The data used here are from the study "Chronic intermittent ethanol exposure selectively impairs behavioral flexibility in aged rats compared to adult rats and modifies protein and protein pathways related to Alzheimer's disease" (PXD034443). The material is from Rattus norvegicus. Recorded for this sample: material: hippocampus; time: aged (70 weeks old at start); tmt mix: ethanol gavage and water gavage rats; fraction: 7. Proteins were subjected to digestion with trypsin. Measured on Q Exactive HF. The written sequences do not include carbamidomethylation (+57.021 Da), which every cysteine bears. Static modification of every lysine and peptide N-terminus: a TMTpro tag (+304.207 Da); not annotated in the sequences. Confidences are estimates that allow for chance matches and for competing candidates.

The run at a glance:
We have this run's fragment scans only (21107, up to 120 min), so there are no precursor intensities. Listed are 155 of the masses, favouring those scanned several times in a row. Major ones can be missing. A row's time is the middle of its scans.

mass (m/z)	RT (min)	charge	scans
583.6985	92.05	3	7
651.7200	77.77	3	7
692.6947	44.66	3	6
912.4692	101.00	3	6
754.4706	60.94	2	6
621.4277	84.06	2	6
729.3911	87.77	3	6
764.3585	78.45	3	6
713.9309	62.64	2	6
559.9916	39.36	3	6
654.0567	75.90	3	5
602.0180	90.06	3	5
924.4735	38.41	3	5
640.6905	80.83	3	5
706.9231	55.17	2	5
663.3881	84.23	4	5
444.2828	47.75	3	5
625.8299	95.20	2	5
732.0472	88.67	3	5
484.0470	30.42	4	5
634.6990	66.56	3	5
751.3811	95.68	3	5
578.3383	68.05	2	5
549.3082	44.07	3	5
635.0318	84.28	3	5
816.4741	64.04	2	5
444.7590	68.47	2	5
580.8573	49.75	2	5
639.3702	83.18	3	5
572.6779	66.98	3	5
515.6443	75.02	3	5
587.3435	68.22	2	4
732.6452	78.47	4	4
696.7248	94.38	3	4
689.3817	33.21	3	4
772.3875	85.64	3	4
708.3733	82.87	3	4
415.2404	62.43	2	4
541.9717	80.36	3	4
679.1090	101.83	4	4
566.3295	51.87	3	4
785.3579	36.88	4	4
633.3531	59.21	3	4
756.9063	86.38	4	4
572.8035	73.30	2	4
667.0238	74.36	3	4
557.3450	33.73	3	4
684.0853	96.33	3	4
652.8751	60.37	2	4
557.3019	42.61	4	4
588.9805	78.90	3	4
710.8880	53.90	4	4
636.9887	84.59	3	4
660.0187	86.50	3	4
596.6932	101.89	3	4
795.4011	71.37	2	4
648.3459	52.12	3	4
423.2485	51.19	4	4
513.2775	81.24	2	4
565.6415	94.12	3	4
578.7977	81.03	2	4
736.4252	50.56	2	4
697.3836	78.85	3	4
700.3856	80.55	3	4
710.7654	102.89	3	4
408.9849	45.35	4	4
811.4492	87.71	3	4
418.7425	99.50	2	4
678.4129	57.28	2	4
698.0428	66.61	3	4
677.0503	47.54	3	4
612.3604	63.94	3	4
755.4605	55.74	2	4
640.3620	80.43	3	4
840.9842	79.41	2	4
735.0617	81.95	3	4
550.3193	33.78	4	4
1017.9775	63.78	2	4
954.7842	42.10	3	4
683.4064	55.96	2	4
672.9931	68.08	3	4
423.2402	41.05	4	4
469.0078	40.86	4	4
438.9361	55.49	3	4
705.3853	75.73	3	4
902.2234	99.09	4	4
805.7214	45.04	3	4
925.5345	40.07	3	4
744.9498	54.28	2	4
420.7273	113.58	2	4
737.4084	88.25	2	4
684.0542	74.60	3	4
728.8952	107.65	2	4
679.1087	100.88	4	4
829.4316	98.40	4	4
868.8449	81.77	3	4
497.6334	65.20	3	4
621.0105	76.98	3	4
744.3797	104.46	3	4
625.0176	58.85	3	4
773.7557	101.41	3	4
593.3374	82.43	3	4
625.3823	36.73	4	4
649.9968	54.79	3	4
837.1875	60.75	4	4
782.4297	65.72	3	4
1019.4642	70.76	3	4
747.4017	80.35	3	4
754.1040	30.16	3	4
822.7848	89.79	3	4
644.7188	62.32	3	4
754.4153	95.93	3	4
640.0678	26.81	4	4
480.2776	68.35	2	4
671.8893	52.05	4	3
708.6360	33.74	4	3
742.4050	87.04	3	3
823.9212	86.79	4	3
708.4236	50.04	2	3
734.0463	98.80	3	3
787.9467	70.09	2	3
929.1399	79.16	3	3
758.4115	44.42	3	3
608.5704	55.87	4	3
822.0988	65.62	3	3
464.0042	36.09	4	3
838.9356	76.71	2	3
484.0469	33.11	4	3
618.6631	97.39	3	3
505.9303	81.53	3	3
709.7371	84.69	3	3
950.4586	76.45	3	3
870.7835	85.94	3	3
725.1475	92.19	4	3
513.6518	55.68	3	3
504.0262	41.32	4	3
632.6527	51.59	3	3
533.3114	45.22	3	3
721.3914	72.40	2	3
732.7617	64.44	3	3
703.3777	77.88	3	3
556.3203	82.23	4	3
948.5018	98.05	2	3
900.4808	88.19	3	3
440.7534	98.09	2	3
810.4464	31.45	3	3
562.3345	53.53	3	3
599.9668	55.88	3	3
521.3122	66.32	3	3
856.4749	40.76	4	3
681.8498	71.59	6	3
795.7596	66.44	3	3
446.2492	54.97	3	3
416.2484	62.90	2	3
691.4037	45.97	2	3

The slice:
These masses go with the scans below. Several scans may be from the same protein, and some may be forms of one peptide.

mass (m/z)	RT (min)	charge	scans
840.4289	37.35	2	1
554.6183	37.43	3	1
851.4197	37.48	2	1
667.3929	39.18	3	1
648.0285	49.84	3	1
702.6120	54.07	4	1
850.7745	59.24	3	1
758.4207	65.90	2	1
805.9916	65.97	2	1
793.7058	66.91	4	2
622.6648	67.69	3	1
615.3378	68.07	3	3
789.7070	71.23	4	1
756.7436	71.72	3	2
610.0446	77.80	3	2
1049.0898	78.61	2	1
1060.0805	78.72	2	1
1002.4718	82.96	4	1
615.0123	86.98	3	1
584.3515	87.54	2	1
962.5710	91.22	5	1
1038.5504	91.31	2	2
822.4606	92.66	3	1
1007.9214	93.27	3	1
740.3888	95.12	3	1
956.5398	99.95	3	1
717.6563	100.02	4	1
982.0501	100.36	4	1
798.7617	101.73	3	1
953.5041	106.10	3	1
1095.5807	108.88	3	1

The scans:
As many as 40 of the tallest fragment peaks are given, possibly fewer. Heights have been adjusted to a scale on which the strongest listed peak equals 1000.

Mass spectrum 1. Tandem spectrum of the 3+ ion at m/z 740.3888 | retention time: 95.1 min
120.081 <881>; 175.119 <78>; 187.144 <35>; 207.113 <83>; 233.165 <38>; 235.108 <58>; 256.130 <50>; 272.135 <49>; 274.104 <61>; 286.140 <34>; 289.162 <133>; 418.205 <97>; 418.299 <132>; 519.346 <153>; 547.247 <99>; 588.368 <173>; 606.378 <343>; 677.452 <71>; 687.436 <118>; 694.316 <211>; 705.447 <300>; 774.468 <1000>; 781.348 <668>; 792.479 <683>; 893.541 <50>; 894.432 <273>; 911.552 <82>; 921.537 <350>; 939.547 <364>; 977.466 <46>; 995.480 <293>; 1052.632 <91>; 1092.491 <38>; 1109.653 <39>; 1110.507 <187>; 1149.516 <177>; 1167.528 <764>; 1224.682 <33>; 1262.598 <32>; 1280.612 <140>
Ions assigned:
- 120.08: Imm-F
- 175.12: y1
- 207.11: int(SF-CO)
- 235.11: int(SF)
- 272.14: y2-NH3
- 274.10: int(GDT)
- 286.14: int(LGD)
- 289.16: y2
- 418.21: y3
- 418.30: b1
- 519.35: b2
- 547.25: y4
- 588.37: b3-H2O
- 606.38: b3
- 677.45: a4
- 687.44: b4-H2O
- 694.32: y5
- 705.45: b4
- 774.47: b5-H2O
- 781.35: y6
- 792.48: b5
- 894.43: y7
- 911.55: a6
- 921.54: b6-H2O
- 939.55: b6
- 977.47: y8-H2O
- 995.48: y8
- 1052.63: b7
- 1092.49: y9-H2O
- 1109.65: b8
- 1110.51: y9
- 1149.52: y10-H2O
- 1167.53: y10
- 1224.68: b9
- 1262.60: y11-H2O
- 1280.61: y11
Peptide call: LTSVSFLGDTLSFEENR (very high, 99%)

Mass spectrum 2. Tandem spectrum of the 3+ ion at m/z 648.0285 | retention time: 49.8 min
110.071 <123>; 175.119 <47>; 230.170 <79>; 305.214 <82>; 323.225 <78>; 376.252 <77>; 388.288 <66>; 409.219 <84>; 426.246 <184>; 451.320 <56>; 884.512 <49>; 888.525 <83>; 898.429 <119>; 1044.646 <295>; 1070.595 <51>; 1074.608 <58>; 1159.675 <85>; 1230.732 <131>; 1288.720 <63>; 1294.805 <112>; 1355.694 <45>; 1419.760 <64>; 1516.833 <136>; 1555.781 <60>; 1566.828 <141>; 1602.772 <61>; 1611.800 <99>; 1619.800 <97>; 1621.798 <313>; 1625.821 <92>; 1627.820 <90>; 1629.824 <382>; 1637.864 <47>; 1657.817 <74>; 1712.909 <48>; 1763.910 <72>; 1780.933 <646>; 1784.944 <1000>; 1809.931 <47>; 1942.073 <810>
Ions assigned:
- 175.12: y1
- 305.21: tag ion
- 376.25: b1
- 409.22: y4-NH3
- 426.25: y4
- 898.43: b5
- 1044.65: y7
- 1159.68: y8
- 1288.72: y9
- 1419.76: y10
- 1516.83: b8
- 1566.83: y11
- 1942.07: prec
Peptide call: AFMEDSVKPGPR (very high, 99%)

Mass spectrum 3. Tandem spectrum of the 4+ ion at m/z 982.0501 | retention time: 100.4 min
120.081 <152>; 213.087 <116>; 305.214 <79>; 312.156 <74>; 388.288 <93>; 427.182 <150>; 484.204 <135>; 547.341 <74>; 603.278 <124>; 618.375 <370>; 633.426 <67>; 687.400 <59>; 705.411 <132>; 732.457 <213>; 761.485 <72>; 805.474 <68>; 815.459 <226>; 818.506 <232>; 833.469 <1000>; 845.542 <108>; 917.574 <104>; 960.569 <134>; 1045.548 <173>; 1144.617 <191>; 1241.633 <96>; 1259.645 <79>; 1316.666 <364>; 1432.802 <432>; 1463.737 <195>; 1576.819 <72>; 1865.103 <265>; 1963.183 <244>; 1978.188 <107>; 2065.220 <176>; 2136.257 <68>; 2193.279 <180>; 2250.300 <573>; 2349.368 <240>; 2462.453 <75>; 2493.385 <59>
Ions assigned:
- 120.08: Imm-F
- 213.09: int(PD)
- 305.21: tag ion
- 312.16: int(PDV)
- 427.18: int(PDVD)
- 484.20: int(PDVDG)
- 547.34: b2
- 618.38: b3
- 633.43: int(SLK)
- 687.40: b4-H2O
- 705.41: b4
- 732.46: y4
- 805.47: a5
- 815.46: b5-H2O
- 833.47: b5
- 845.54: y5
- 960.57: y6
- 1045.55: b7
- 1144.62: b8
- 1241.63: b9-H2O
- 1259.65: b9
- 1316.67: b10
- 1432.80: y10
- 1463.74: b11
- 1576.82: b12
- 1865.10: y11
- 1978.19: y12
- 2065.22: y13
- 2136.26: y14
- 2193.28: y15
- 2250.30: y16
- 2349.37: y17
- 2462.45: y18
- 2493.39: b19
Peptide call: ELASQPDVDGFLVGGASLKPEFVDIIN[Ammonia-loss]AK (moderate, 70%); or something unlisted (very low, 30%)

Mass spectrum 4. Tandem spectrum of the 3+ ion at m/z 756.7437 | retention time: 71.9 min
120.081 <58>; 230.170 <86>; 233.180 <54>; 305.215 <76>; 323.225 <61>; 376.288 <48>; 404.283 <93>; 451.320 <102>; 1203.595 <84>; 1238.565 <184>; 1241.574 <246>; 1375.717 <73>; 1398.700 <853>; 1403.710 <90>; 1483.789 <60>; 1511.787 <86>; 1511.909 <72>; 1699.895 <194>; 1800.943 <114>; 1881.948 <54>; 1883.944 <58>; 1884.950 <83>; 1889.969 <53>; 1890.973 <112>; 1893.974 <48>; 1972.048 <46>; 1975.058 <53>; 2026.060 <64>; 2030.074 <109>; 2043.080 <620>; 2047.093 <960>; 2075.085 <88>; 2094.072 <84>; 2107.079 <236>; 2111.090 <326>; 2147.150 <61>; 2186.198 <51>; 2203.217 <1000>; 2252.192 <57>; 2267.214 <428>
Ions assigned:
- 120.08: Imm-F
- 305.22: tag ion
- 376.29: a1
- 404.28: b1
- 451.32: y1
- 1203.60: b9
- 1375.72: a11
- 1403.71: b11
- 1699.90: y14-CH4SO
- 1800.94: y15-CH4SO
Peptide call: VTNGAFTGEISPGM[Oxidation]IK with a sodium ion in place of a proton (+21.982 Da); the site is not settled (very low, 25%); or VTNGAFTGEISP[Oxidation]GMIK with a sodium ion in place of a proton (+21.982 Da); the site is not settled (very low, 10%); or something unlisted (moderate, 65%)

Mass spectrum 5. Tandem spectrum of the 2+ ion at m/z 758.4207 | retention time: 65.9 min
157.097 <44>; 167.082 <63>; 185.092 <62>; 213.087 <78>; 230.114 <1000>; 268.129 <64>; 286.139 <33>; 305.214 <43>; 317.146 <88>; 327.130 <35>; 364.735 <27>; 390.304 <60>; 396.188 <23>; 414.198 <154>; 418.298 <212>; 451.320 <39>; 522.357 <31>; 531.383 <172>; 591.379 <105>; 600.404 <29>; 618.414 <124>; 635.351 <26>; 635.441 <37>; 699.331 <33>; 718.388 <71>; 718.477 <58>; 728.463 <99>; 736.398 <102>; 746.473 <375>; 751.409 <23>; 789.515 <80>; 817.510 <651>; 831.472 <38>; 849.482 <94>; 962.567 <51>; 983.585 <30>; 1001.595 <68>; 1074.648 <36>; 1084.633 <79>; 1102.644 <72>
Ions assigned:
- 157.10: int(PS-CO)
- 167.08: int(PS-H2O)
- 185.09: int(PS)
- 213.09: y2-NH3
- 230.11: y2
- 268.13: int(PST-H2O)
- 286.14: int(PST)
- 305.21: tag ion
- 317.15: y3
- 390.30: a1
- 396.19: y4-H2O
- 414.20: y4
- 418.30: b1
- 531.38: b2
- 600.40: b3-H2O
- 618.41: b3
- 699.33: y7
- 718.48: a4
- 728.46: b4-H2O
- 746.47: b4
- 789.52: a5
- 817.51: b5
- 983.59: b7-H2O
- 1001.60: b7
- 1074.65: a8
- 1084.63: b8-H2O
- 1102.64: b8
Peptide call: ILSQAPSTPSPN (very high, 99%)

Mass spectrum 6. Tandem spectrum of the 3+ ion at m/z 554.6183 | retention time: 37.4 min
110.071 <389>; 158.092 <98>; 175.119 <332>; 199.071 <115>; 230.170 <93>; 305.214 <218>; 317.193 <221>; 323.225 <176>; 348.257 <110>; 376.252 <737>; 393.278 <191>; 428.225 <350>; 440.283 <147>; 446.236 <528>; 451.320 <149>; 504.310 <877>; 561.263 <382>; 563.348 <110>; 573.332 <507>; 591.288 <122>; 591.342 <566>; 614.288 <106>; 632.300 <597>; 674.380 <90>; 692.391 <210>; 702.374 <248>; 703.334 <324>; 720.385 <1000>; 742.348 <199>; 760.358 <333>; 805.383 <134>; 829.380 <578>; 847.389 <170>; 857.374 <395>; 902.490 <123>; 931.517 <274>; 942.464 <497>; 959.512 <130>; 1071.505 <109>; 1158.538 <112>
Ions assigned:
- 158.09: y1-NH3
- 175.12: y1
- 305.21: tag ion
- 317.19: y3
- 348.26: a1
- 376.25: b1
- 428.23: y4-H2O
- 446.24: y4
- 504.31: b2
- 561.26: y5
- 563.35: a3
- 573.33: b3-H2O
- 591.34: b3
- 614.29: y6-H2O
- 632.30: y6
- 692.39: a4
- 702.37: b4-H2O
- 703.33: y7
- 720.39: b4
- 742.35: y8-H2O
- 760.36: y8
- 829.38: y9
- 902.49: b6
- 931.52: a7
- 942.46: y10
- 959.51: b7
- 1071.51: y11
- 1158.54: y12
Peptide call: AQSELS[Dehydrated]GAADEAAR (high, 90%)

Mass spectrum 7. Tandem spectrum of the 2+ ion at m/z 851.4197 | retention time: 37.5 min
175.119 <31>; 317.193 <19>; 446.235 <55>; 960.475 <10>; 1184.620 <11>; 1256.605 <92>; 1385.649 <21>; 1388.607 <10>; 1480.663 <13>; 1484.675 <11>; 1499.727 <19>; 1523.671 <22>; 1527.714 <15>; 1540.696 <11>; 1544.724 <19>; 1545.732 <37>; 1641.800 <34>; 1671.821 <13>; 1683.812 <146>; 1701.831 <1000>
Ions assigned:
- 175.12: y1
- 317.19: y3
- 446.24: y4
- 960.48: y10
- 1256.61: b10
- 1385.65: b11
- 1499.73: a13
- 1527.71: b13
- 1701.83: prec
Peptide call: AQSELSGAADEAAR plus a sodium ion in place of a proton (+21.982 Da), site not determined (low, 40%); or something unlisted (low, 60%)

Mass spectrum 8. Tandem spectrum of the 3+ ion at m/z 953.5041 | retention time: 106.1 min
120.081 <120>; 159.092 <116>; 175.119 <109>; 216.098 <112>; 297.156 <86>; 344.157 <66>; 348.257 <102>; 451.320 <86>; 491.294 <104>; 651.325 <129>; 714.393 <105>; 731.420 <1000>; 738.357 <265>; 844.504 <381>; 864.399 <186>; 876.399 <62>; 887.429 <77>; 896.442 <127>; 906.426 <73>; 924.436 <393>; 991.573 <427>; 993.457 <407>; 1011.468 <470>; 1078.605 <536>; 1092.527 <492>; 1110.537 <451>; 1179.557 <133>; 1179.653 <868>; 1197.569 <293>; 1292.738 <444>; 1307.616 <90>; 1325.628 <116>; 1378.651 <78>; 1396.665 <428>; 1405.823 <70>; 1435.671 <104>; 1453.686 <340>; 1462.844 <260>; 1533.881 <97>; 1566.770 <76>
Ions assigned:
- 120.08: Imm-F
- 159.09: Imm-W
- 175.12: y1
- 216.10: int(SQ)
- 297.16: int(PAQ)
- 344.16: int(SQAG)
- 491.29: b1
- 651.33: b2
- 714.39: y6-NH3
- 731.42: y6
- 738.36: b3
- 844.50: y7
- 896.44: a4
- 906.43: b4-H2O
- 924.44: b4
- 991.57: y8
- 993.46: b5-H2O
- 1011.47: b5
- 1078.61: y9
- 1092.53: b6-H2O
- 1110.54: b6
- 1179.56: b7-H2O
- 1179.65: y10
- 1197.57: b7
- 1292.74: y11
- 1307.62: b8-H2O
- 1325.63: b8
- 1378.65: b9-H2O
- 1396.67: b9
- 1405.82: y12
- 1435.67: b10-H2O
- 1453.69: b10
- 1462.84: y13
- 1533.88: y14
- 1566.77: b11
Peptide call: WCSWSVSQAGLLTSFIPAQFLR (very high, 99%)

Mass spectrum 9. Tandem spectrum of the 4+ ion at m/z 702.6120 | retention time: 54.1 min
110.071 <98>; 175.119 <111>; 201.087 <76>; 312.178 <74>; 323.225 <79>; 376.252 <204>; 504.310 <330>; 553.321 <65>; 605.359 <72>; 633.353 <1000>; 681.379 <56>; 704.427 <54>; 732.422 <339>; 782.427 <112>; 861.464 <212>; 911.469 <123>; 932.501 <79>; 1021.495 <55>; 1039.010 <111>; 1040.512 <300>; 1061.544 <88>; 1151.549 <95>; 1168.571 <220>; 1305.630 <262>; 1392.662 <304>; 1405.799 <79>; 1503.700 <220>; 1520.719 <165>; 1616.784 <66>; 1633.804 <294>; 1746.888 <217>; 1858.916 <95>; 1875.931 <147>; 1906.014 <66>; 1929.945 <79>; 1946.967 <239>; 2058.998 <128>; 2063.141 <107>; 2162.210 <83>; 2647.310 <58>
Ions assigned:
- 110.07: Imm-H
- 175.12: y1
- 201.09: int(EA)
- 312.18: y2
- 376.25: b1
- 504.31: b2
- 553.32: y4
- 605.36: a3
- 633.35: b3
- 681.38: y5
- 704.43: a4
- 732.42: b4
- 782.43: y6
- 861.46: b5
- 911.47: y7
- 932.50: b6
- 1040.51: y8
- 1061.54: b7
- 1151.55: y9-NH3
- 1168.57: y9
- 1305.63: y10
- 1392.66: y11
- 1503.70: y12-NH3
- 1520.72: y12
- 1616.78: y13-NH3
- 1633.80: y13
- 1746.89: y14
- 1858.92: y15-NH3
- 1875.93: y15
- 1929.95: y16-NH3
- 1946.97: y16
- 2059.00: y17-NH3
Peptide call: AQEVEAELLQSHQEETQQLHR (very high, 99%)

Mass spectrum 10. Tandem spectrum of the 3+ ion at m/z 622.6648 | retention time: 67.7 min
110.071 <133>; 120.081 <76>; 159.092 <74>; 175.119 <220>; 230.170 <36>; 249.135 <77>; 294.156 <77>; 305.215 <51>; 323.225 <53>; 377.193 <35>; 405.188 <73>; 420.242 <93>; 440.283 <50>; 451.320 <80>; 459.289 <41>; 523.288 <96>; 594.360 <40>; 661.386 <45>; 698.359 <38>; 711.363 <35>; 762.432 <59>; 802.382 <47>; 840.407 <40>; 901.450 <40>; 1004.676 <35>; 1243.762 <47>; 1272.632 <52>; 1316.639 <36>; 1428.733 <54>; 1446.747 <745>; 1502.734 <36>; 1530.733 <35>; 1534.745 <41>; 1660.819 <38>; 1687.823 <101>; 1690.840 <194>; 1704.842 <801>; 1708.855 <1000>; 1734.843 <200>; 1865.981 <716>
Ions assigned: none
Peptide call: no reliable match

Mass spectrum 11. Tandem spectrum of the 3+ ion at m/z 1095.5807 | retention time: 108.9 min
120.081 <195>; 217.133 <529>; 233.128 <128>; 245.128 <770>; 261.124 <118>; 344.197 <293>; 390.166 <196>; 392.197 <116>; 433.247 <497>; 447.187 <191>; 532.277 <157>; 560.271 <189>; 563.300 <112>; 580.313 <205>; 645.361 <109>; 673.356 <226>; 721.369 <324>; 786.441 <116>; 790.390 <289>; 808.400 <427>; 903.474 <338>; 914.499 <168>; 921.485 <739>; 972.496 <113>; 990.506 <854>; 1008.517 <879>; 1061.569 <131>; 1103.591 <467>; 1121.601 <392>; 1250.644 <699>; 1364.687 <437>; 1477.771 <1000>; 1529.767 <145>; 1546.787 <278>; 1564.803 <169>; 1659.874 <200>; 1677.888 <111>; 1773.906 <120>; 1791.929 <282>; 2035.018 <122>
Ions assigned:
- 120.08: Imm-F
- 217.13: int(FP-CO)
- 233.13: int(PY-CO)
- 245.13: int(FP)
- 261.12: int(PY)
- 344.20: int(PFV)
- 390.17: int(PYE)
- 392.20: int(FPF)
- 433.25: y4
- 447.19: int(PYEG)
- 560.27: int(PYEGL)
- 563.30: b2
- 580.31: y5
- 673.36: int(PYEGLL)
- 721.37: b4
- 790.39: b5-H2O
- 808.40: b5
- 903.47: b6-H2O
- 921.49: b6
- 990.51: b7-H2O
- 1008.52: b7
- 1103.59: b8-H2O
- 1121.60: b8
- 1250.64: b9
- 1364.69: b10
- 1477.77: b11
- 1546.79: b12-H2O
- 1564.80: b12
- 1659.87: b13-H2O
- 1677.89: b13
- 1773.91: b14-H2O
- 1791.93: b14
- 2035.02: b16-NH3
Peptide call: EEGTSLSLENLSLNPYEGLLLQFPFVA (very high, 99%)

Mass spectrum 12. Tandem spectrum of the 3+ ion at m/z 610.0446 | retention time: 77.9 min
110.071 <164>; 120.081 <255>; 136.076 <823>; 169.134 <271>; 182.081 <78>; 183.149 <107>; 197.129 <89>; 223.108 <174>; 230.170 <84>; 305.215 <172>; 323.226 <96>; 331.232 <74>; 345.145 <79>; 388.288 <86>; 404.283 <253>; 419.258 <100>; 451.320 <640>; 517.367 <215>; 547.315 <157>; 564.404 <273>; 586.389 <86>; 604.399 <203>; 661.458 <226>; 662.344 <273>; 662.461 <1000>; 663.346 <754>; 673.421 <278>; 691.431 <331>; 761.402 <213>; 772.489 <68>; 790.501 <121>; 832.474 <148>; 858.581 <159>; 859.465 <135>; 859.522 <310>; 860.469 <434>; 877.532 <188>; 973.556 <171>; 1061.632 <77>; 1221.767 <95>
Ions assigned:
- 305.22: tag ion
- 331.23: y3(2+)
- 419.26: b1
- 451.32: y1
- 547.32: b2
- 564.40: y2
- 661.46: y3
- 662.34: b3
Peptide call: NQDPVIPVPLK (very high, 99%)

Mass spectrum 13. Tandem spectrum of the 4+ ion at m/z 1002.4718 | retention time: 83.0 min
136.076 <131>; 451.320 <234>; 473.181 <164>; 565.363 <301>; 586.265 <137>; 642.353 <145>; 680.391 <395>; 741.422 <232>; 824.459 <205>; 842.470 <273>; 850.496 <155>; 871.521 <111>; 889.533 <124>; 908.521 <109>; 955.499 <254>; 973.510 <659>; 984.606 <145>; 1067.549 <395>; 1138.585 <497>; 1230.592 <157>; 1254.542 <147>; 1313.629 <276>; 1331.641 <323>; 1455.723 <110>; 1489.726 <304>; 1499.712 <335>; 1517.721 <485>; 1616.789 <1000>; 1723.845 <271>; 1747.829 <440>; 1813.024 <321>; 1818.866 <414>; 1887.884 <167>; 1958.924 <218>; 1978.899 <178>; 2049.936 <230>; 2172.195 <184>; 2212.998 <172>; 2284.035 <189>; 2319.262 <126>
Ions assigned:
- 136.08: Imm-Y
- 451.32: y1
- 473.18: int(PSGCA)
- 565.36: y2
- 586.27: int(PSGCAI)
- 642.35: b3
- 680.39: y3
- 741.42: b4
- 824.46: b5-H2O
- 842.47: b5
- 850.50: y5
- 955.50: b6-H2O
- 973.51: b6
- 1067.55: y7
- 1138.59: y8
- 1230.59: b8
- 1313.63: b9-H2O
- 1331.64: b9
- 1489.73: a10
- 1499.71: b10-H2O
- 1517.72: b10
- 1616.79: b11
- 1723.85: y14
- 1747.83: b12
- 1818.87: b13
- 1978.90: b14
- 2049.94: b15
- 2213.00: b16
- 2284.04: b17
Peptide call: EHAVTMPCTWVMACAYAPSGCAIACGGLDNK (very high, 99%)

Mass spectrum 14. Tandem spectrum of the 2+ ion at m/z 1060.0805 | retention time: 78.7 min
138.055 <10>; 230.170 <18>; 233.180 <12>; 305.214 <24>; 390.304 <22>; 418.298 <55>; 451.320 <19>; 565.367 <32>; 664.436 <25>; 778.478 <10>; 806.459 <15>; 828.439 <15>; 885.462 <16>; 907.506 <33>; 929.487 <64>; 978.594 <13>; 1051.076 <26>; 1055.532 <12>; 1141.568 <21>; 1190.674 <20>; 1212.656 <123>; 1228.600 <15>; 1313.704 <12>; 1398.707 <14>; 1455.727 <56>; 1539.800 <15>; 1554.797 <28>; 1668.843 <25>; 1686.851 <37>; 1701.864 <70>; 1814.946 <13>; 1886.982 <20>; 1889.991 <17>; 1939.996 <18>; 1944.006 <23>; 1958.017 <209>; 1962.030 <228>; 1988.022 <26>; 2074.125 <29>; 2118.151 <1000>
Ions assigned:
- 305.21: tag ion
- 390.30: a1
- 418.30: b1
- 451.32: y1
- 565.37: b2
- 664.44: b3
- 778.48: b5
- 828.44: y4
- 929.49: y5
- 978.59: b7
- 1051.08: prec-H2O(2+)
- 1141.57: y7
- 1190.67: b9
- 1228.60: y8
- 1398.71: y10
- 1455.73: y11
- 1539.80: b12
- 1554.80: y12
- 1668.84: b13
- 1701.86: y13
Peptide call: IFVGGLSPDTPEEK + a sodium ion in place of a proton (+21.982 Da) (site open) (high, 90%)

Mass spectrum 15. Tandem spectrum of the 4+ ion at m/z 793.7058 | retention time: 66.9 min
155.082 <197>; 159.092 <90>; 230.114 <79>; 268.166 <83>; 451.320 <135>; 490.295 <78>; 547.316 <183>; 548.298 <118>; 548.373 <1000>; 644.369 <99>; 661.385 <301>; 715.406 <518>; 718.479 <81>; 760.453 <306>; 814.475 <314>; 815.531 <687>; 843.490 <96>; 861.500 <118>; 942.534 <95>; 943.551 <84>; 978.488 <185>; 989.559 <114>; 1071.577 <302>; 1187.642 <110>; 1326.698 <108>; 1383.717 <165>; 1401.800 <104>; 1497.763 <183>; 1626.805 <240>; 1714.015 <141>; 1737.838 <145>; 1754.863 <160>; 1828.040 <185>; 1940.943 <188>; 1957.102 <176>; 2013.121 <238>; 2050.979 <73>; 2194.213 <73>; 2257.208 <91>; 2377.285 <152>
Ions assigned:
- 155.08: int(GP)
- 268.17: int(PAV)
- 451.32: y1
- 490.30: b2
- 547.32: b3
- 548.37: y2
- 644.37: b4
- 715.41: b5
- 718.48: y4
- 814.48: b6
- 815.53: y5
- 843.49: y18(3+)
- 942.53: b7
- 943.55: int(PLKDQG)
- 1071.58: b8
- 1714.02: b11
- 1957.10: b13
- 2194.21: b16-CH4SO
Peptide call: GQGPAVQEPLKDQGPM[Oxidation]VPGLPK (very high, 99%)

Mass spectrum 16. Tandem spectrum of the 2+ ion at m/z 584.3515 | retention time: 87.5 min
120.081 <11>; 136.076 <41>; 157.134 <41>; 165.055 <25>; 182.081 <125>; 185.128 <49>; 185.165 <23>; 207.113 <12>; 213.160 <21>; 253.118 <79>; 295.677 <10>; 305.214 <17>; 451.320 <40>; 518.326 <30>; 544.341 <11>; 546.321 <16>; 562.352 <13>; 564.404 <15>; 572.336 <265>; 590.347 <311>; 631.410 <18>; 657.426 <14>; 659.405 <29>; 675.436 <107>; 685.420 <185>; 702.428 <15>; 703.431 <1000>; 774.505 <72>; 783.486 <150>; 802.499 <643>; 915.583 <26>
Ions assigned:
- 136.08: Imm-Y
- 157.13: int(IA-CO)
- 182.08: y1
- 185.13: int(IA)
- 185.17: int(LV-CO)
- 213.16: int(LV)
- 253.12: y2
- 305.21: tag ion
- 562.35: a3
- 572.34: b3-H2O
- 590.35: b3
- 675.44: a4
- 685.42: b4-H2O
- 703.43: b4
- 774.51: a5
- 802.50: b5
- 915.58: b6
Peptide call: SPTLVIAY (very high, 99%)

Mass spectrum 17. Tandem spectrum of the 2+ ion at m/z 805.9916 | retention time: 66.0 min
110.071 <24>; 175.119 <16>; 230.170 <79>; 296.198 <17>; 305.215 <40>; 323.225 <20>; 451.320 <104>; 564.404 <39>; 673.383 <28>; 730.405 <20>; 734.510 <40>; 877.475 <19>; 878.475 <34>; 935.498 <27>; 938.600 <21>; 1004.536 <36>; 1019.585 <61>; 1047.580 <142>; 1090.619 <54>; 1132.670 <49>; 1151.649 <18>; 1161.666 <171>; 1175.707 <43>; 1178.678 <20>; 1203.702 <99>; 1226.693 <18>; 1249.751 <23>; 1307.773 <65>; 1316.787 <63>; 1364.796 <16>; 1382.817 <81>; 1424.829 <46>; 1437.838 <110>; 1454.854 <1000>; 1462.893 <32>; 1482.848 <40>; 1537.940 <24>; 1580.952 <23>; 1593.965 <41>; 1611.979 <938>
Ions assigned:
- 305.22: tag ion
- 451.32: y1
- 564.40: y2
- 734.51: y4
- 877.48: b6
- 1019.59: a8
- 1047.58: b8
- 1249.75: y9
Peptide call: GEAAFPGLLK (moderate, 65%); or something unlisted (very low, 35%)

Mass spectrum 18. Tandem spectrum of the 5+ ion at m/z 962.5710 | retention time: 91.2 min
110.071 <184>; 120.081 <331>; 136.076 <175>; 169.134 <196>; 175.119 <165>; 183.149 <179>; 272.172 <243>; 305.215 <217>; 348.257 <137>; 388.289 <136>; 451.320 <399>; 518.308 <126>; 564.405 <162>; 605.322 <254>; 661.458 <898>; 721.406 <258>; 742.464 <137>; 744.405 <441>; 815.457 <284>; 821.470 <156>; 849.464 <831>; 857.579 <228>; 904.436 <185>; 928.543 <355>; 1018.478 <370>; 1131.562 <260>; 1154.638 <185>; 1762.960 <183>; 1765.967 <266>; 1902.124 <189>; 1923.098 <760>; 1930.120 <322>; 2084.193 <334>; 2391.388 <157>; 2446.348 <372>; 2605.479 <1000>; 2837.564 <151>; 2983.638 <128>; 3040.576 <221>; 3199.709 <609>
Ions assigned:
- 305.22: tag ion
- 451.32: y1
- 564.41: y2
- 605.32: b3
- 661.46: y3
- 815.46: b5
- 857.58: y5
- 928.54: b6
- 1154.64: b8
Peptide call: DQGPILPEPPKNQGPPVVLGPIKN[Deamidated]QDPVIPVPLK (very low, 20%); or DQGPILPEPPKN[Deamidated]QGPPVVLGPIKNQDPVIPVPLK (very low, 20%); or DQGPILPEPPKNQGPPVVLGPIKNQ[Deamidated]DPVIPVPLK (very low, 5%); or DQGPILPEPPKNQ[Deamidated]GPPVVLGPIKNQDPVIPVPLK (very low, 5%); or something unlisted (low, 50%)

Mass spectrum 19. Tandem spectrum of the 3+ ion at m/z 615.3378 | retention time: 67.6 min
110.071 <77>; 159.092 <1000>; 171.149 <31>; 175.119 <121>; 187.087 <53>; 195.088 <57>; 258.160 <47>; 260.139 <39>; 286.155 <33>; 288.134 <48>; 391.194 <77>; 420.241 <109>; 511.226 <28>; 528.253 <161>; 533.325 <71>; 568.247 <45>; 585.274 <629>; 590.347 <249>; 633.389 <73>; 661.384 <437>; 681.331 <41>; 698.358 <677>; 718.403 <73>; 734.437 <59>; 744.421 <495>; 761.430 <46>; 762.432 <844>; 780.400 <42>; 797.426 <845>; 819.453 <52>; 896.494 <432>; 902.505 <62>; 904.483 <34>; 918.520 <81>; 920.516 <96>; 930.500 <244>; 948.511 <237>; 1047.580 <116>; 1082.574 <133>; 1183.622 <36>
Ions assigned:
- 110.07: Imm-H
- 159.09: Imm-W
- 175.12: y1
- 195.09: int(GH)
- 258.16: int(WV-CO)
- 260.14: int(TW-CO)
- 286.16: int(WV)
- 288.13: int(TW)
- 391.19: y3
- 420.24: b1
- 511.23: y4-NH3
- 528.25: y4
- 533.33: b2
- 568.25: y5-NH3
- 585.27: y5
- 590.35: b3
- 633.39: a4
- 661.38: b4
- 681.33: y6-NH3
- 698.36: y6
- 718.40: b11-H2O(2+)
- 734.44: a5
- 744.42: b5-H2O
- 762.43: b5
- 780.40: y7-NH3
- 797.43: y7
- 896.49: y8
- 920.52: a6
- 930.50: b6-H2O
- 948.51: b6
- 1047.58: b7
- 1082.57: y9
- 1183.62: y10
Peptide call: DLGATWVVLGHSER (very high, 99%)

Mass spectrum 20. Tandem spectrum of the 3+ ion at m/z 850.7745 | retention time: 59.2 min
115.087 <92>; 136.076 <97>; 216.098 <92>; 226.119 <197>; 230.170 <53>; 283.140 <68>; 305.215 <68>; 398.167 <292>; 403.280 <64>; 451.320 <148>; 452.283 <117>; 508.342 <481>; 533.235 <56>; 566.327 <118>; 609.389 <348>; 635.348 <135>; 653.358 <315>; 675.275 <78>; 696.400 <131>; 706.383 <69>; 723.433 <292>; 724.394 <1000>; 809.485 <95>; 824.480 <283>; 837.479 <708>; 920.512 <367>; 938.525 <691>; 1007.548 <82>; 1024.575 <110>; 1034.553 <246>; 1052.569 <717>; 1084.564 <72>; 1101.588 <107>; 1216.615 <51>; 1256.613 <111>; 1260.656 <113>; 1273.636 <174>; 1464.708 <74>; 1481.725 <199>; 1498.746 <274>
Ions assigned:
- 136.08: Imm-Y
- 216.10: int(TN)
- 226.12: int(PQ)
- 283.14: int(PQG)
- 305.22: tag ion
- 398.17: int(PQGD)
- 451.32: y1
- 452.28: b1
- 508.34: y2
- 566.33: b2
- 609.39: y3
- 635.35: b3-H2O
- 653.36: b3
- 675.28: int(PQGDYN)
- 696.40: a4
- 706.38: b4-H2O
- 723.43: y4
- 724.39: b4
- 809.49: a5
- 824.48: y5
- 837.48: b5
- 920.51: b6-H2O
- 938.53: b6
- 1024.58: a7
- 1034.55: b7-H2O
- 1052.57: b7
- 1084.56: y7-NH3
- 1101.59: y7
- 1216.62: y8
- 1256.61: y9-NH3
- 1260.66: b9-NH3
- 1273.64: y9
- 1481.73: y11-NH3
- 1498.75: y11
Peptide call: FNSAITNPQGDYNTNTGK (very high, 98%)

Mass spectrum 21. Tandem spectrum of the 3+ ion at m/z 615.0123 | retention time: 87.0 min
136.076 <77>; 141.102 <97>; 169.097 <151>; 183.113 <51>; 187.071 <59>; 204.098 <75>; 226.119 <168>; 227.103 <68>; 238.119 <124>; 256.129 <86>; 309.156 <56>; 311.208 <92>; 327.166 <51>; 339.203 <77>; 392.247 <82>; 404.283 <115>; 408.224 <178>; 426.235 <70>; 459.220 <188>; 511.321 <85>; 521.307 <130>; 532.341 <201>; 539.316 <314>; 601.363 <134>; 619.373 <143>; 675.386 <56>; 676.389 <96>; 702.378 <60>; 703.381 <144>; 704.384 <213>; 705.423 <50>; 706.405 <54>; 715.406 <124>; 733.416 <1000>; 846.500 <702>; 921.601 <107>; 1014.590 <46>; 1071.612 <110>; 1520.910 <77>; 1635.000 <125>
Ions assigned:
- 141.10: int(PA-CO)
- 169.10: int(PA)
- 187.07: y2-NH3
- 204.10: y2
- 226.12: int(PAG)
- 238.12: int(PAS-H2O)
- 256.13: int(PAS)
- 327.17: int(PASA)
- 339.20: int(LPAG)
- 404.28: b1
- 426.24: int(PAGIS)
- 459.22: y5
- 532.34: b3
- 539.32: int(PAGISL)
- 601.36: b4-H2O
- 619.37: b4
- 705.42: a5
- 715.41: b5-H2O
- 733.42: b5
- 846.50: b6
- 1014.59: b8
- 1071.61: b9
Peptide call: VGASNLPAGISLPASAN (very high, 99%)

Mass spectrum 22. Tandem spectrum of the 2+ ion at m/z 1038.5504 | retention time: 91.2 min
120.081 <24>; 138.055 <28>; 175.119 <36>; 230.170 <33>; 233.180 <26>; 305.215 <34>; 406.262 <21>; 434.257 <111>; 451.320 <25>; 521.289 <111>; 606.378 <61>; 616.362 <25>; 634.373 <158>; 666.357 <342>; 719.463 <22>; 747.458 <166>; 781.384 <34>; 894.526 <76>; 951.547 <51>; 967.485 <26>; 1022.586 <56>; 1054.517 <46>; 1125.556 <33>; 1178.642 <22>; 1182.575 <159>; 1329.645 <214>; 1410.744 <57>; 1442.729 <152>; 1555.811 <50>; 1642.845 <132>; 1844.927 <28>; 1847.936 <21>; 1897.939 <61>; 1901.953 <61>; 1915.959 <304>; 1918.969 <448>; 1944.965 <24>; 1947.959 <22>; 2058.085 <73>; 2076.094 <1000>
Ions assigned:
- 120.08: Imm-F
- 175.12: y1
- 305.22: tag ion
- 406.26: a1
- 434.26: b1
- 521.29: b2
- 606.38: a3
- 616.36: b3-H2O
- 634.37: b3
- 666.36: y6
- 719.46: a4
- 747.46: b4
- 781.38: y7
- 894.53: b5
- 951.55: b6
- 967.49: y9
- 1022.59: b7
- 1054.52: y10
- 1125.56: y11
- 1178.64: b9-H2O
- 1182.58: y12
- 1329.65: y13
- 1410.74: b11
- 1442.73: y14
- 1555.81: y15
- 1642.85: y16
- 2076.09: prec
Peptide call: ESIIFGASSVDFSLSGR (very high, 99%)

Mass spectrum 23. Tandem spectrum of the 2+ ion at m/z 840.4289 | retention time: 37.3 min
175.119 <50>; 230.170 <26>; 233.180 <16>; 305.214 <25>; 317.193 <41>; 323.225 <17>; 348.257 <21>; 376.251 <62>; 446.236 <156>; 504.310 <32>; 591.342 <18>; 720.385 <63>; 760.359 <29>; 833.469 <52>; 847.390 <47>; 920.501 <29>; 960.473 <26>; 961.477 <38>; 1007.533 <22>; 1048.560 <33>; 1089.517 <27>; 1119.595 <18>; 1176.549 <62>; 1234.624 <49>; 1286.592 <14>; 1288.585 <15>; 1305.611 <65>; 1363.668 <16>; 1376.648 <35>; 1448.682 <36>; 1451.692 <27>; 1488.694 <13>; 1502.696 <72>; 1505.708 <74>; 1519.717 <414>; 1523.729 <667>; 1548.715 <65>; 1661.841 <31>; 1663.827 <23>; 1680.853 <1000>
Relative to scan 6, this peptide measures about 18.01 Da heavier. The peaks in common include scan 6's b1, b2, b3, b4, y1, y3, y4 and y8. Moved by the same mass: scan 6's b6 to 920.50, y9 to 847.39, y10 to 960.47, y11 to 1089.52, y12 to 1176.55.
Ions assigned:
- 175.12: y1
- 305.21: tag ion
- 317.19: y3
- 348.26: a1
- 376.25: b1
- 446.24: y4
- 504.31: b2
- 591.34: b3
- 720.39: b4
- 760.36: y8
- 833.47: b5
- 847.39: y9
- 920.50: b6
- 960.47: y10
- 1048.56: b8
- 1089.52: y11
- 1119.60: b9
- 1176.55: y12
- 1234.62: b10
- 1286.59: y13-H2O
- 1363.67: b11
Peptide call: AQSELSGAADEAAR (very high, 99%)

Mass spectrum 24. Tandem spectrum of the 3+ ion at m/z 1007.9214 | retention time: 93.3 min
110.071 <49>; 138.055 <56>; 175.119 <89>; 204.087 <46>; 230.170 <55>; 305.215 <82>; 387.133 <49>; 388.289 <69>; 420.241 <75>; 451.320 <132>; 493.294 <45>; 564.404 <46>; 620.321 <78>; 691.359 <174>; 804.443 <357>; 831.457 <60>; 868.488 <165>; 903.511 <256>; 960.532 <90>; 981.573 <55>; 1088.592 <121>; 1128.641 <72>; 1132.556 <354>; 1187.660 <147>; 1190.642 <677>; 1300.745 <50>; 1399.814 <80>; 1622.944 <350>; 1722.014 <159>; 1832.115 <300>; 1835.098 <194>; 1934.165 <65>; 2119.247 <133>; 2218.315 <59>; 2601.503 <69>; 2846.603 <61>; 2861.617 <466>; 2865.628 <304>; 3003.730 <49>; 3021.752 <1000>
Ions assigned:
- 175.12: y1
- 305.22: tag ion
- 420.24: b1
- 620.32: b3
- 691.36: b4
- 804.44: b5
- 831.46: y7
- 903.51: b6
- 960.53: b7
- 1088.59: b8
- 1187.66: b9
- 1190.64: y10
- 1300.75: b10
- 1399.81: b11
- 1622.94: y11
- 1722.01: y12
- 1832.12: b12
- 1835.10: y13
- 1934.17: y14
- 2119.25: y16
- 2218.32: y17
- 2601.50: b19-H2O
- 3021.75: prec
Peptide call: DAEALVGQVLVKPYVSEVIVER (very high, 99%)

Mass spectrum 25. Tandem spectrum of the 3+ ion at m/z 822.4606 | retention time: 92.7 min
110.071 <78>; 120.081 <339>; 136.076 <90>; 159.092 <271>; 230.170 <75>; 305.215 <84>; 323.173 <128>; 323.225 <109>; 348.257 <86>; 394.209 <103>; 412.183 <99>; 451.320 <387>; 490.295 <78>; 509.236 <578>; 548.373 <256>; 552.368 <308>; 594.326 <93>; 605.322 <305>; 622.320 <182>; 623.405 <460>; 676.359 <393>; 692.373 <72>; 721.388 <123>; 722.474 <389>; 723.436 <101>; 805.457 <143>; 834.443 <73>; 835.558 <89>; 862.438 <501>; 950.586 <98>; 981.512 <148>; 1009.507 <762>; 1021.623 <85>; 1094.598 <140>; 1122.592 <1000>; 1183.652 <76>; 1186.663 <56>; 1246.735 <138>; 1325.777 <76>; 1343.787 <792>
Ions assigned:
- 120.08: Imm-F
- 159.09: Imm-W
- 305.22: tag ion
- 323.17: int(PPQ)
- 394.21: int(PPQA)
- 412.18: int(PQAD)
- 451.32: y1
- 490.30: b2
- 509.24: int(PPQAD)
- 552.37: y2
- 605.32: b3
- 622.32: int(PPQADI)
- 623.41: y3
- 676.36: b4
- 722.47: y4
- 834.44: a5
- 835.56: y5
- 862.44: b5
- 950.59: y6
- 981.51: a6
- 1009.51: b6
- 1021.62: y7
- 1094.60: a7
- 1122.59: b7
- 1246.74: y9
- 1325.78: y10-H2O
- 1343.79: y10
Peptide call: GQN[Deamidated]AWFLPPQADIVATK (very high, 98%)

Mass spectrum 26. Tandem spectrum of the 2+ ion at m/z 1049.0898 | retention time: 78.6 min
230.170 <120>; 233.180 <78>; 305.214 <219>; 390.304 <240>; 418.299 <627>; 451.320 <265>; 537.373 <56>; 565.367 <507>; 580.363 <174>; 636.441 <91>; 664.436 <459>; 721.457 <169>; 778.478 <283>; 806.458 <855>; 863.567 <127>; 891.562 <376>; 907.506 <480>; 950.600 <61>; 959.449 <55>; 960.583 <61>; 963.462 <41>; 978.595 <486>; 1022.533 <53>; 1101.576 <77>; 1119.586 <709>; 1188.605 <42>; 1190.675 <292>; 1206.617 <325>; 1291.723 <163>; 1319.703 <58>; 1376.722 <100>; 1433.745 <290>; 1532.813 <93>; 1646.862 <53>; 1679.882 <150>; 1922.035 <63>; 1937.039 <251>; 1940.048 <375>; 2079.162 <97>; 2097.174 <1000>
Relative to scan 14, this peptide measures about 21.98 Da lighter. Recurring here: scan 14's b1, b2, b3, b5, b7, b9 and y1. Moved by the same mass: scan 14's b13 to 1646.86, y4 to 806.46, y5 to 907.51, y7 to 1119.59, y8 to 1206.62.
Ions assigned:
- 305.21: tag ion
- 390.30: a1
- 418.30: b1
- 451.32: y1
- 537.37: a2
- 565.37: b2
- 580.36: y2
- 636.44: a3
- 664.44: b3
- 721.46: b4
- 778.48: b5
- 806.46: y4
- 863.57: a6
- 891.56: b6
- 907.51: y5
- 950.60: a7
- 960.58: b7-H2O
- 978.60: b7
- 1022.53: y6
- 1101.58: y7-H2O
- 1119.59: y7
- 1188.61: y8-H2O
- 1190.68: b9
- 1206.62: y8
- 1291.72: b10
- 1319.70: y9
- 1376.72: y10
- 1433.75: y11
- 1532.81: y12
- 1646.86: b13
- 1679.88: y13
- 2097.17: prec
Peptide call: IFVGGLSPDTPEEK (very high, 99%)

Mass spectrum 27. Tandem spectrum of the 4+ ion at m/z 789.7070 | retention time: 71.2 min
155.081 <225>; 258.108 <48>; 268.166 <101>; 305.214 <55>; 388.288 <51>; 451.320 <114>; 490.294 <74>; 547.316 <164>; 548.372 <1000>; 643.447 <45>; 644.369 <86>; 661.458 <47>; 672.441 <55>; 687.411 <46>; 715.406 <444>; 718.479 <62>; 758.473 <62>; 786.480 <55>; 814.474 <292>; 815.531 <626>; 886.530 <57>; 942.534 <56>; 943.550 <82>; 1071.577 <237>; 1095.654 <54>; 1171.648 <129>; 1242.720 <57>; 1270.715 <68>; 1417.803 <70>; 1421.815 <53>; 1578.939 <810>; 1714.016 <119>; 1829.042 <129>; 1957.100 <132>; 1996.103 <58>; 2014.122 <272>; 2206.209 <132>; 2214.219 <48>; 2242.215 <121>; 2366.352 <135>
Relative to scan 15, this peptide measures about 16.00 Da lighter. Recurring here: that scan's b7, b8, b11, b13, y1, y2, y4 and y5.
Ions assigned:
- 155.08: int(GP)
- 258.11: int(QE)
- 268.17: int(PAV)
- 305.21: tag ion
- 451.32: y1
- 490.29: b2
- 547.32: b3
- 548.37: y2
- 643.45: y3-H2O
- 644.37: b4
- 661.46: y3
- 687.41: a5
- 715.41: b5
- 718.48: y4
- 758.47: int(PLKD)
- 786.48: a6
- 814.47: b6
- 815.53: y5
- 886.53: int(PLKDQ)
- 942.53: b7
- 943.55: int(PLKDQG)
- 1071.58: b8
- 1714.02: b11
- 1829.04: b12
- 1957.10: b13
- 1996.10: b14-H2O
- 2014.12: b14
- 2214.22: a16
- 2242.22: b16
Peptide call: GQGPAVQEPLKDQGPMVPGLPK (very high, 99%)

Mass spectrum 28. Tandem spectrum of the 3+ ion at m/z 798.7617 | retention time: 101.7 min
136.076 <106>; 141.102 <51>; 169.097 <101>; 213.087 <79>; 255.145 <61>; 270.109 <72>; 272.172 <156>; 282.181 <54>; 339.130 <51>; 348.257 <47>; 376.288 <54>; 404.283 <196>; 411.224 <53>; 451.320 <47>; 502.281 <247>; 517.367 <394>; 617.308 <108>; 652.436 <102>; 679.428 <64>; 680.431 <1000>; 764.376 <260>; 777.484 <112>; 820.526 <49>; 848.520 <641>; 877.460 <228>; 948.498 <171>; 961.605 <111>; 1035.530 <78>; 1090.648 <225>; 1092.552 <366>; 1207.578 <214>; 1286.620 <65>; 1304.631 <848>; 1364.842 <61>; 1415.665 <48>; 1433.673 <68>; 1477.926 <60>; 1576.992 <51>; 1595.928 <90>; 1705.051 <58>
Ions assigned:
- 136.08: Imm-Y
- 141.10: int(PA-CO)
- 169.10: int(PA)
- 213.09: int(PD)
- 255.15: y2-NH3
- 270.11: int(PDG)
- 272.17: y2
- 282.18: int(PAL)
- 376.29: a1
- 404.28: b1
- 411.22: int(PALE)
- 502.28: y4
- 517.37: b2
- 617.31: y5
- 652.44: a3
- 680.43: b3
- 764.38: y6
- 777.48: b4
- 820.53: a5
- 848.52: b5
- 877.46: y7
- 948.50: y8
- 961.61: b6
- 1035.53: y9
- 1090.65: b7
- 1092.55: y10
- 1207.58: y11
- 1286.62: y12-H2O
- 1304.63: y12
- 1415.67: y13-H2O
- 1433.67: y13
Peptide call: VLYPALEPDGSALFDMVPR (very high, 99%)

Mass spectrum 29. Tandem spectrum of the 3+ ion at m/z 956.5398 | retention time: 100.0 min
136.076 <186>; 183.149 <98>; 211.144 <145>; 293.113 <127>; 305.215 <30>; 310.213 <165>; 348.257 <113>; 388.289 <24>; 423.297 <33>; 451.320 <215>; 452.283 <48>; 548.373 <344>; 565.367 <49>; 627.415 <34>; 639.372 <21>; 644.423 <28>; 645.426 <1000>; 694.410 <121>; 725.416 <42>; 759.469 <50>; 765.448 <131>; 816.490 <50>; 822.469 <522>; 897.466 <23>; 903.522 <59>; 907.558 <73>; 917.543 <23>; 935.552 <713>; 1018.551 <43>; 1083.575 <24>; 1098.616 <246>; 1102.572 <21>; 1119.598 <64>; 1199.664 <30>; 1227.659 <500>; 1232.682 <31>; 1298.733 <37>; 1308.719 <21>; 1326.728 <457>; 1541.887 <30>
Ions assigned:
- 136.08: Imm-Y
- 183.15: int(PI-CO)
- 211.14: int(PI)
- 293.11: int(YE)
- 305.22: tag ion
- 310.21: int(VPI)
- 423.30: int(PIVI)
- 451.32: y1
- 452.28: b1
- 548.37: y2
- 565.37: b2
- 627.42: y3-H2O
- 639.37: int(PIVITD)
- 645.43: y3
- 694.41: b3
- 759.47: y4
- 765.45: b4
- 816.49: y5
- 822.47: b5
- 903.52: y6
- 907.56: a6
- 917.54: b6-H2O
- 935.55: b6
- 1018.55: y7
- 1098.62: b7
- 1102.57: y8-NH3
- 1119.60: y8
- 1199.66: y20-H2O(2+)
- 1227.66: b8
- 1232.68: y9
- 1298.73: a9
- 1308.72: b9-H2O
- 1326.73: b9
- 1541.89: y12
Peptide call: FLEAGIYEVPIVITDSGNPPK (very high, 99%)

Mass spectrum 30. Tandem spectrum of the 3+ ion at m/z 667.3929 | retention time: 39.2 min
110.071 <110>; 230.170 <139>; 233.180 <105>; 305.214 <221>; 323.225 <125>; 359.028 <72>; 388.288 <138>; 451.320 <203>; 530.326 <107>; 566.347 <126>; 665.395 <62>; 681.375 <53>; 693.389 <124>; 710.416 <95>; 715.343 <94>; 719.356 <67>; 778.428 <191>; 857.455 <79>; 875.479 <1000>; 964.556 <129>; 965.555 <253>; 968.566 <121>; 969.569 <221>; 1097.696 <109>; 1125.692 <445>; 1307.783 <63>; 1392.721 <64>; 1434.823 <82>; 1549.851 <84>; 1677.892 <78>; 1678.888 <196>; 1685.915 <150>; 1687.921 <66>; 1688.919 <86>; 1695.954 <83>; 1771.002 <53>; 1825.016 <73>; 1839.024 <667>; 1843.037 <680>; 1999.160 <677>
Ions assigned:
- 305.21: tag ion
- 451.32: y1
- 530.33: b2
- 566.35: y2
- 665.40: a3
- 681.38: y3
- 693.39: b3
- 778.43: y4
- 875.48: y5
- 1097.70: a4
- 1125.69: b4
- 1307.78: y6
- 1434.82: b7
- 1549.85: b8
Peptide call: PQYKPPDDK (very high, 99%)

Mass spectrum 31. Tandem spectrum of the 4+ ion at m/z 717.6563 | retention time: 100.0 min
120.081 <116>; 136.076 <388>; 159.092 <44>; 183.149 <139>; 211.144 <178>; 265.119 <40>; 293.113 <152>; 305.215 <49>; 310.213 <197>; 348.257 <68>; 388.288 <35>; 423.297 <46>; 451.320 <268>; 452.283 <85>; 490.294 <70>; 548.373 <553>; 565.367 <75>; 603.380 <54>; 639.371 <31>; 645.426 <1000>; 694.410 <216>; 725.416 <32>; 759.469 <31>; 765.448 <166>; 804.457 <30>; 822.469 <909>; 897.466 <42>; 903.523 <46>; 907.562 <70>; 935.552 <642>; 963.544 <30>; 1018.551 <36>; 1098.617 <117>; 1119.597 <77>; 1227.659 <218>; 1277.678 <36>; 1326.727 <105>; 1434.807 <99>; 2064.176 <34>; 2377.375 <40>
Same neutral mass as scan 29, at another charge and at about the same time. Recurring here: that scan's b9, y1, y2, y3, y4, y6, y7 and y8.
Ions assigned:
- 120.08: Imm-F
- 136.08: Imm-Y
- 183.15: int(PI-CO)
- 211.14: int(PI)
- 265.12: int(YE-CO)
- 293.11: int(YE)
- 305.22: tag ion
- 310.21: int(VPI)
- 423.30: int(PIVI)
- 451.32: y1
- 452.28: b1
- 548.37: y2
- 565.37: b2
- 639.37: int(PIVITD)
- 645.43: y3
- 694.41: b3
- 759.47: y4
- 765.45: b4
- 804.46: b5-H2O
- 822.47: b5
- 903.52: y6
- 907.56: a6
- 935.55: b6
- 1018.55: y7
- 1098.62: b7
- 1119.60: y8
- 1227.66: b8
- 1326.73: b9
Peptide call: FLEAGIYEVPIVITDSGNPPK (very high, 99%)

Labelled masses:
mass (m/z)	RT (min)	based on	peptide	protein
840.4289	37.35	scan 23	AQSELSGAADEAAR	Atp5f1d
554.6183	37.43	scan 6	AQSELS[Dehydrated]GAADEAAR	Atp5f1d
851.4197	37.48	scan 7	AQSELSGAADEAAR and a sodium ion in place of a proton (+21.982 Da), position not fixed by the fragments (only a guess)	Atp5f1d, if the peptide is right
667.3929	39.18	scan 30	PQYKPPDDK	Map6
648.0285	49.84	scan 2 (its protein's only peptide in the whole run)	AFMEDSVKPGPR	Olfml1 (rests on one peptide)
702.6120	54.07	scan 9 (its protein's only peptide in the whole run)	AQEVEAELLQSHQEETQQLHR	Golga4 (rests on one peptide)
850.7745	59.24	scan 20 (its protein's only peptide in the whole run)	FNSAITNPQGDYNTNTGK	C1qc (rests on one peptide)
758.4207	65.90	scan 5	ILSQAPSTPSPN	Cdh2
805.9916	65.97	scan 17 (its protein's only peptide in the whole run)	GEAAFPGLLK (uncertain)	Similar to FLJ00364 protein (Predicted) (A6JCC6), if the peptide is right (rests on one peptide)
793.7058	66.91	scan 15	GQGPAVQEPLKDQGPM[Oxidation]VPGLPK	Map6
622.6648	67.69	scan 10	unknown	-
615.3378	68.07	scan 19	DLGATWVVLGHSER	Tpi1
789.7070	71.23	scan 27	GQGPAVQEPLKDQGPMVPGLPK	Map6
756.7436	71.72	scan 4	VTNGAFTGEISPGM[Oxidation]IK with a sodium ion in place of a proton (+21.982 Da) (unlocalised) (only a guess)	Tpi1, if the peptide is right
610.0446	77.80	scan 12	NQDPVIPVPLK	Map6
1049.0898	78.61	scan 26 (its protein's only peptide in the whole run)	IFVGGLSPDTPEEK	Hnrnpd (rests on one peptide)
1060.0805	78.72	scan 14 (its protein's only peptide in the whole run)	IFVGGLSPDTPEEK plus a sodium ion in place of a proton (+21.982 Da), site not determined	Hnrnpd (rests on one peptide)
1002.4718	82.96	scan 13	EHAVTMPCTWVMACAYAPSGCAIACGGLDNK	Gnb5
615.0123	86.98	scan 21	VGASNLPAGISLPASAN	Slc3a2
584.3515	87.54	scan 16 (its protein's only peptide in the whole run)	SPTLVIAY	Dusp3 (rests on one peptide)
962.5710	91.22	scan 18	DQGPILPEPPKNQGPPVVLGPIKN[Deamidated]QDPVIPVPLK (only a guess)	Map6, if the peptide is right
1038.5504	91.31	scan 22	ESIIFGASSVDFSLSGR	Gnb5
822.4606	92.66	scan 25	GQN[Deamidated]AWFLPPQADIVATK	Slc3a2
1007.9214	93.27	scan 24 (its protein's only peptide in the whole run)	DAEALVGQVLVKPYVSEVIVER	Cog2 (rests on one peptide)
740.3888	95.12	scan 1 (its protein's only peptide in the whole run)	LTSVSFLGDTLSFEENR	Adgrg1 (rests on one peptide)
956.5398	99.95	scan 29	FLEAGIYEVPIVITDSGNPPK	Cdh2
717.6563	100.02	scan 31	FLEAGIYEVPIVITDSGNPPK	Cdh2
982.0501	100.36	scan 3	ELASQPDVDGFLVGGASLKPEFVDIIN[Ammonia-loss]AK (uncertain)	Tpi1, if the peptide is right
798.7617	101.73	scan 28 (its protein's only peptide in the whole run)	VLYPALEPDGSALFDMVPR	Pcdhgc5 (rests on one peptide)
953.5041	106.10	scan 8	WCSWSVSQAGLLTSFIPAQFLR	Slc3a2
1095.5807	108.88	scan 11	EEGTSLSLENLSLNPYEGLLLQFPFVA	Slc3a2

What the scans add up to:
- Scans 5, 29 and 31: 2 peptides of Cadherin-2 (Cdh2, Q9Z1Y3). These scans cover residues 308-319 and 670-690 of its 906 residues.
- Scans 8, 11, 21 and 25: 4 peptides of Amino acid transporter heavy chain SLC3A2 (Slc3a2, Q794F9). These scans cover residues 207-223, 324-345, 472-488 and 501-527 of its 527 residues.
- Scans 12, 15, 27 and 30: 3 peptides of Microtubule-associated protein 6 (Map6, Q63560). These scans cover residues 496-504, 646-667 and 887-897 of its 952 residues. Scan 18 may belong here too.
- Scans 13 and 22: 2 peptides of Guanine nucleotide-binding protein subunit beta-5 (Gnb5, P62882). These scans cover residues 98-128 and 280-296 of its 353 residues.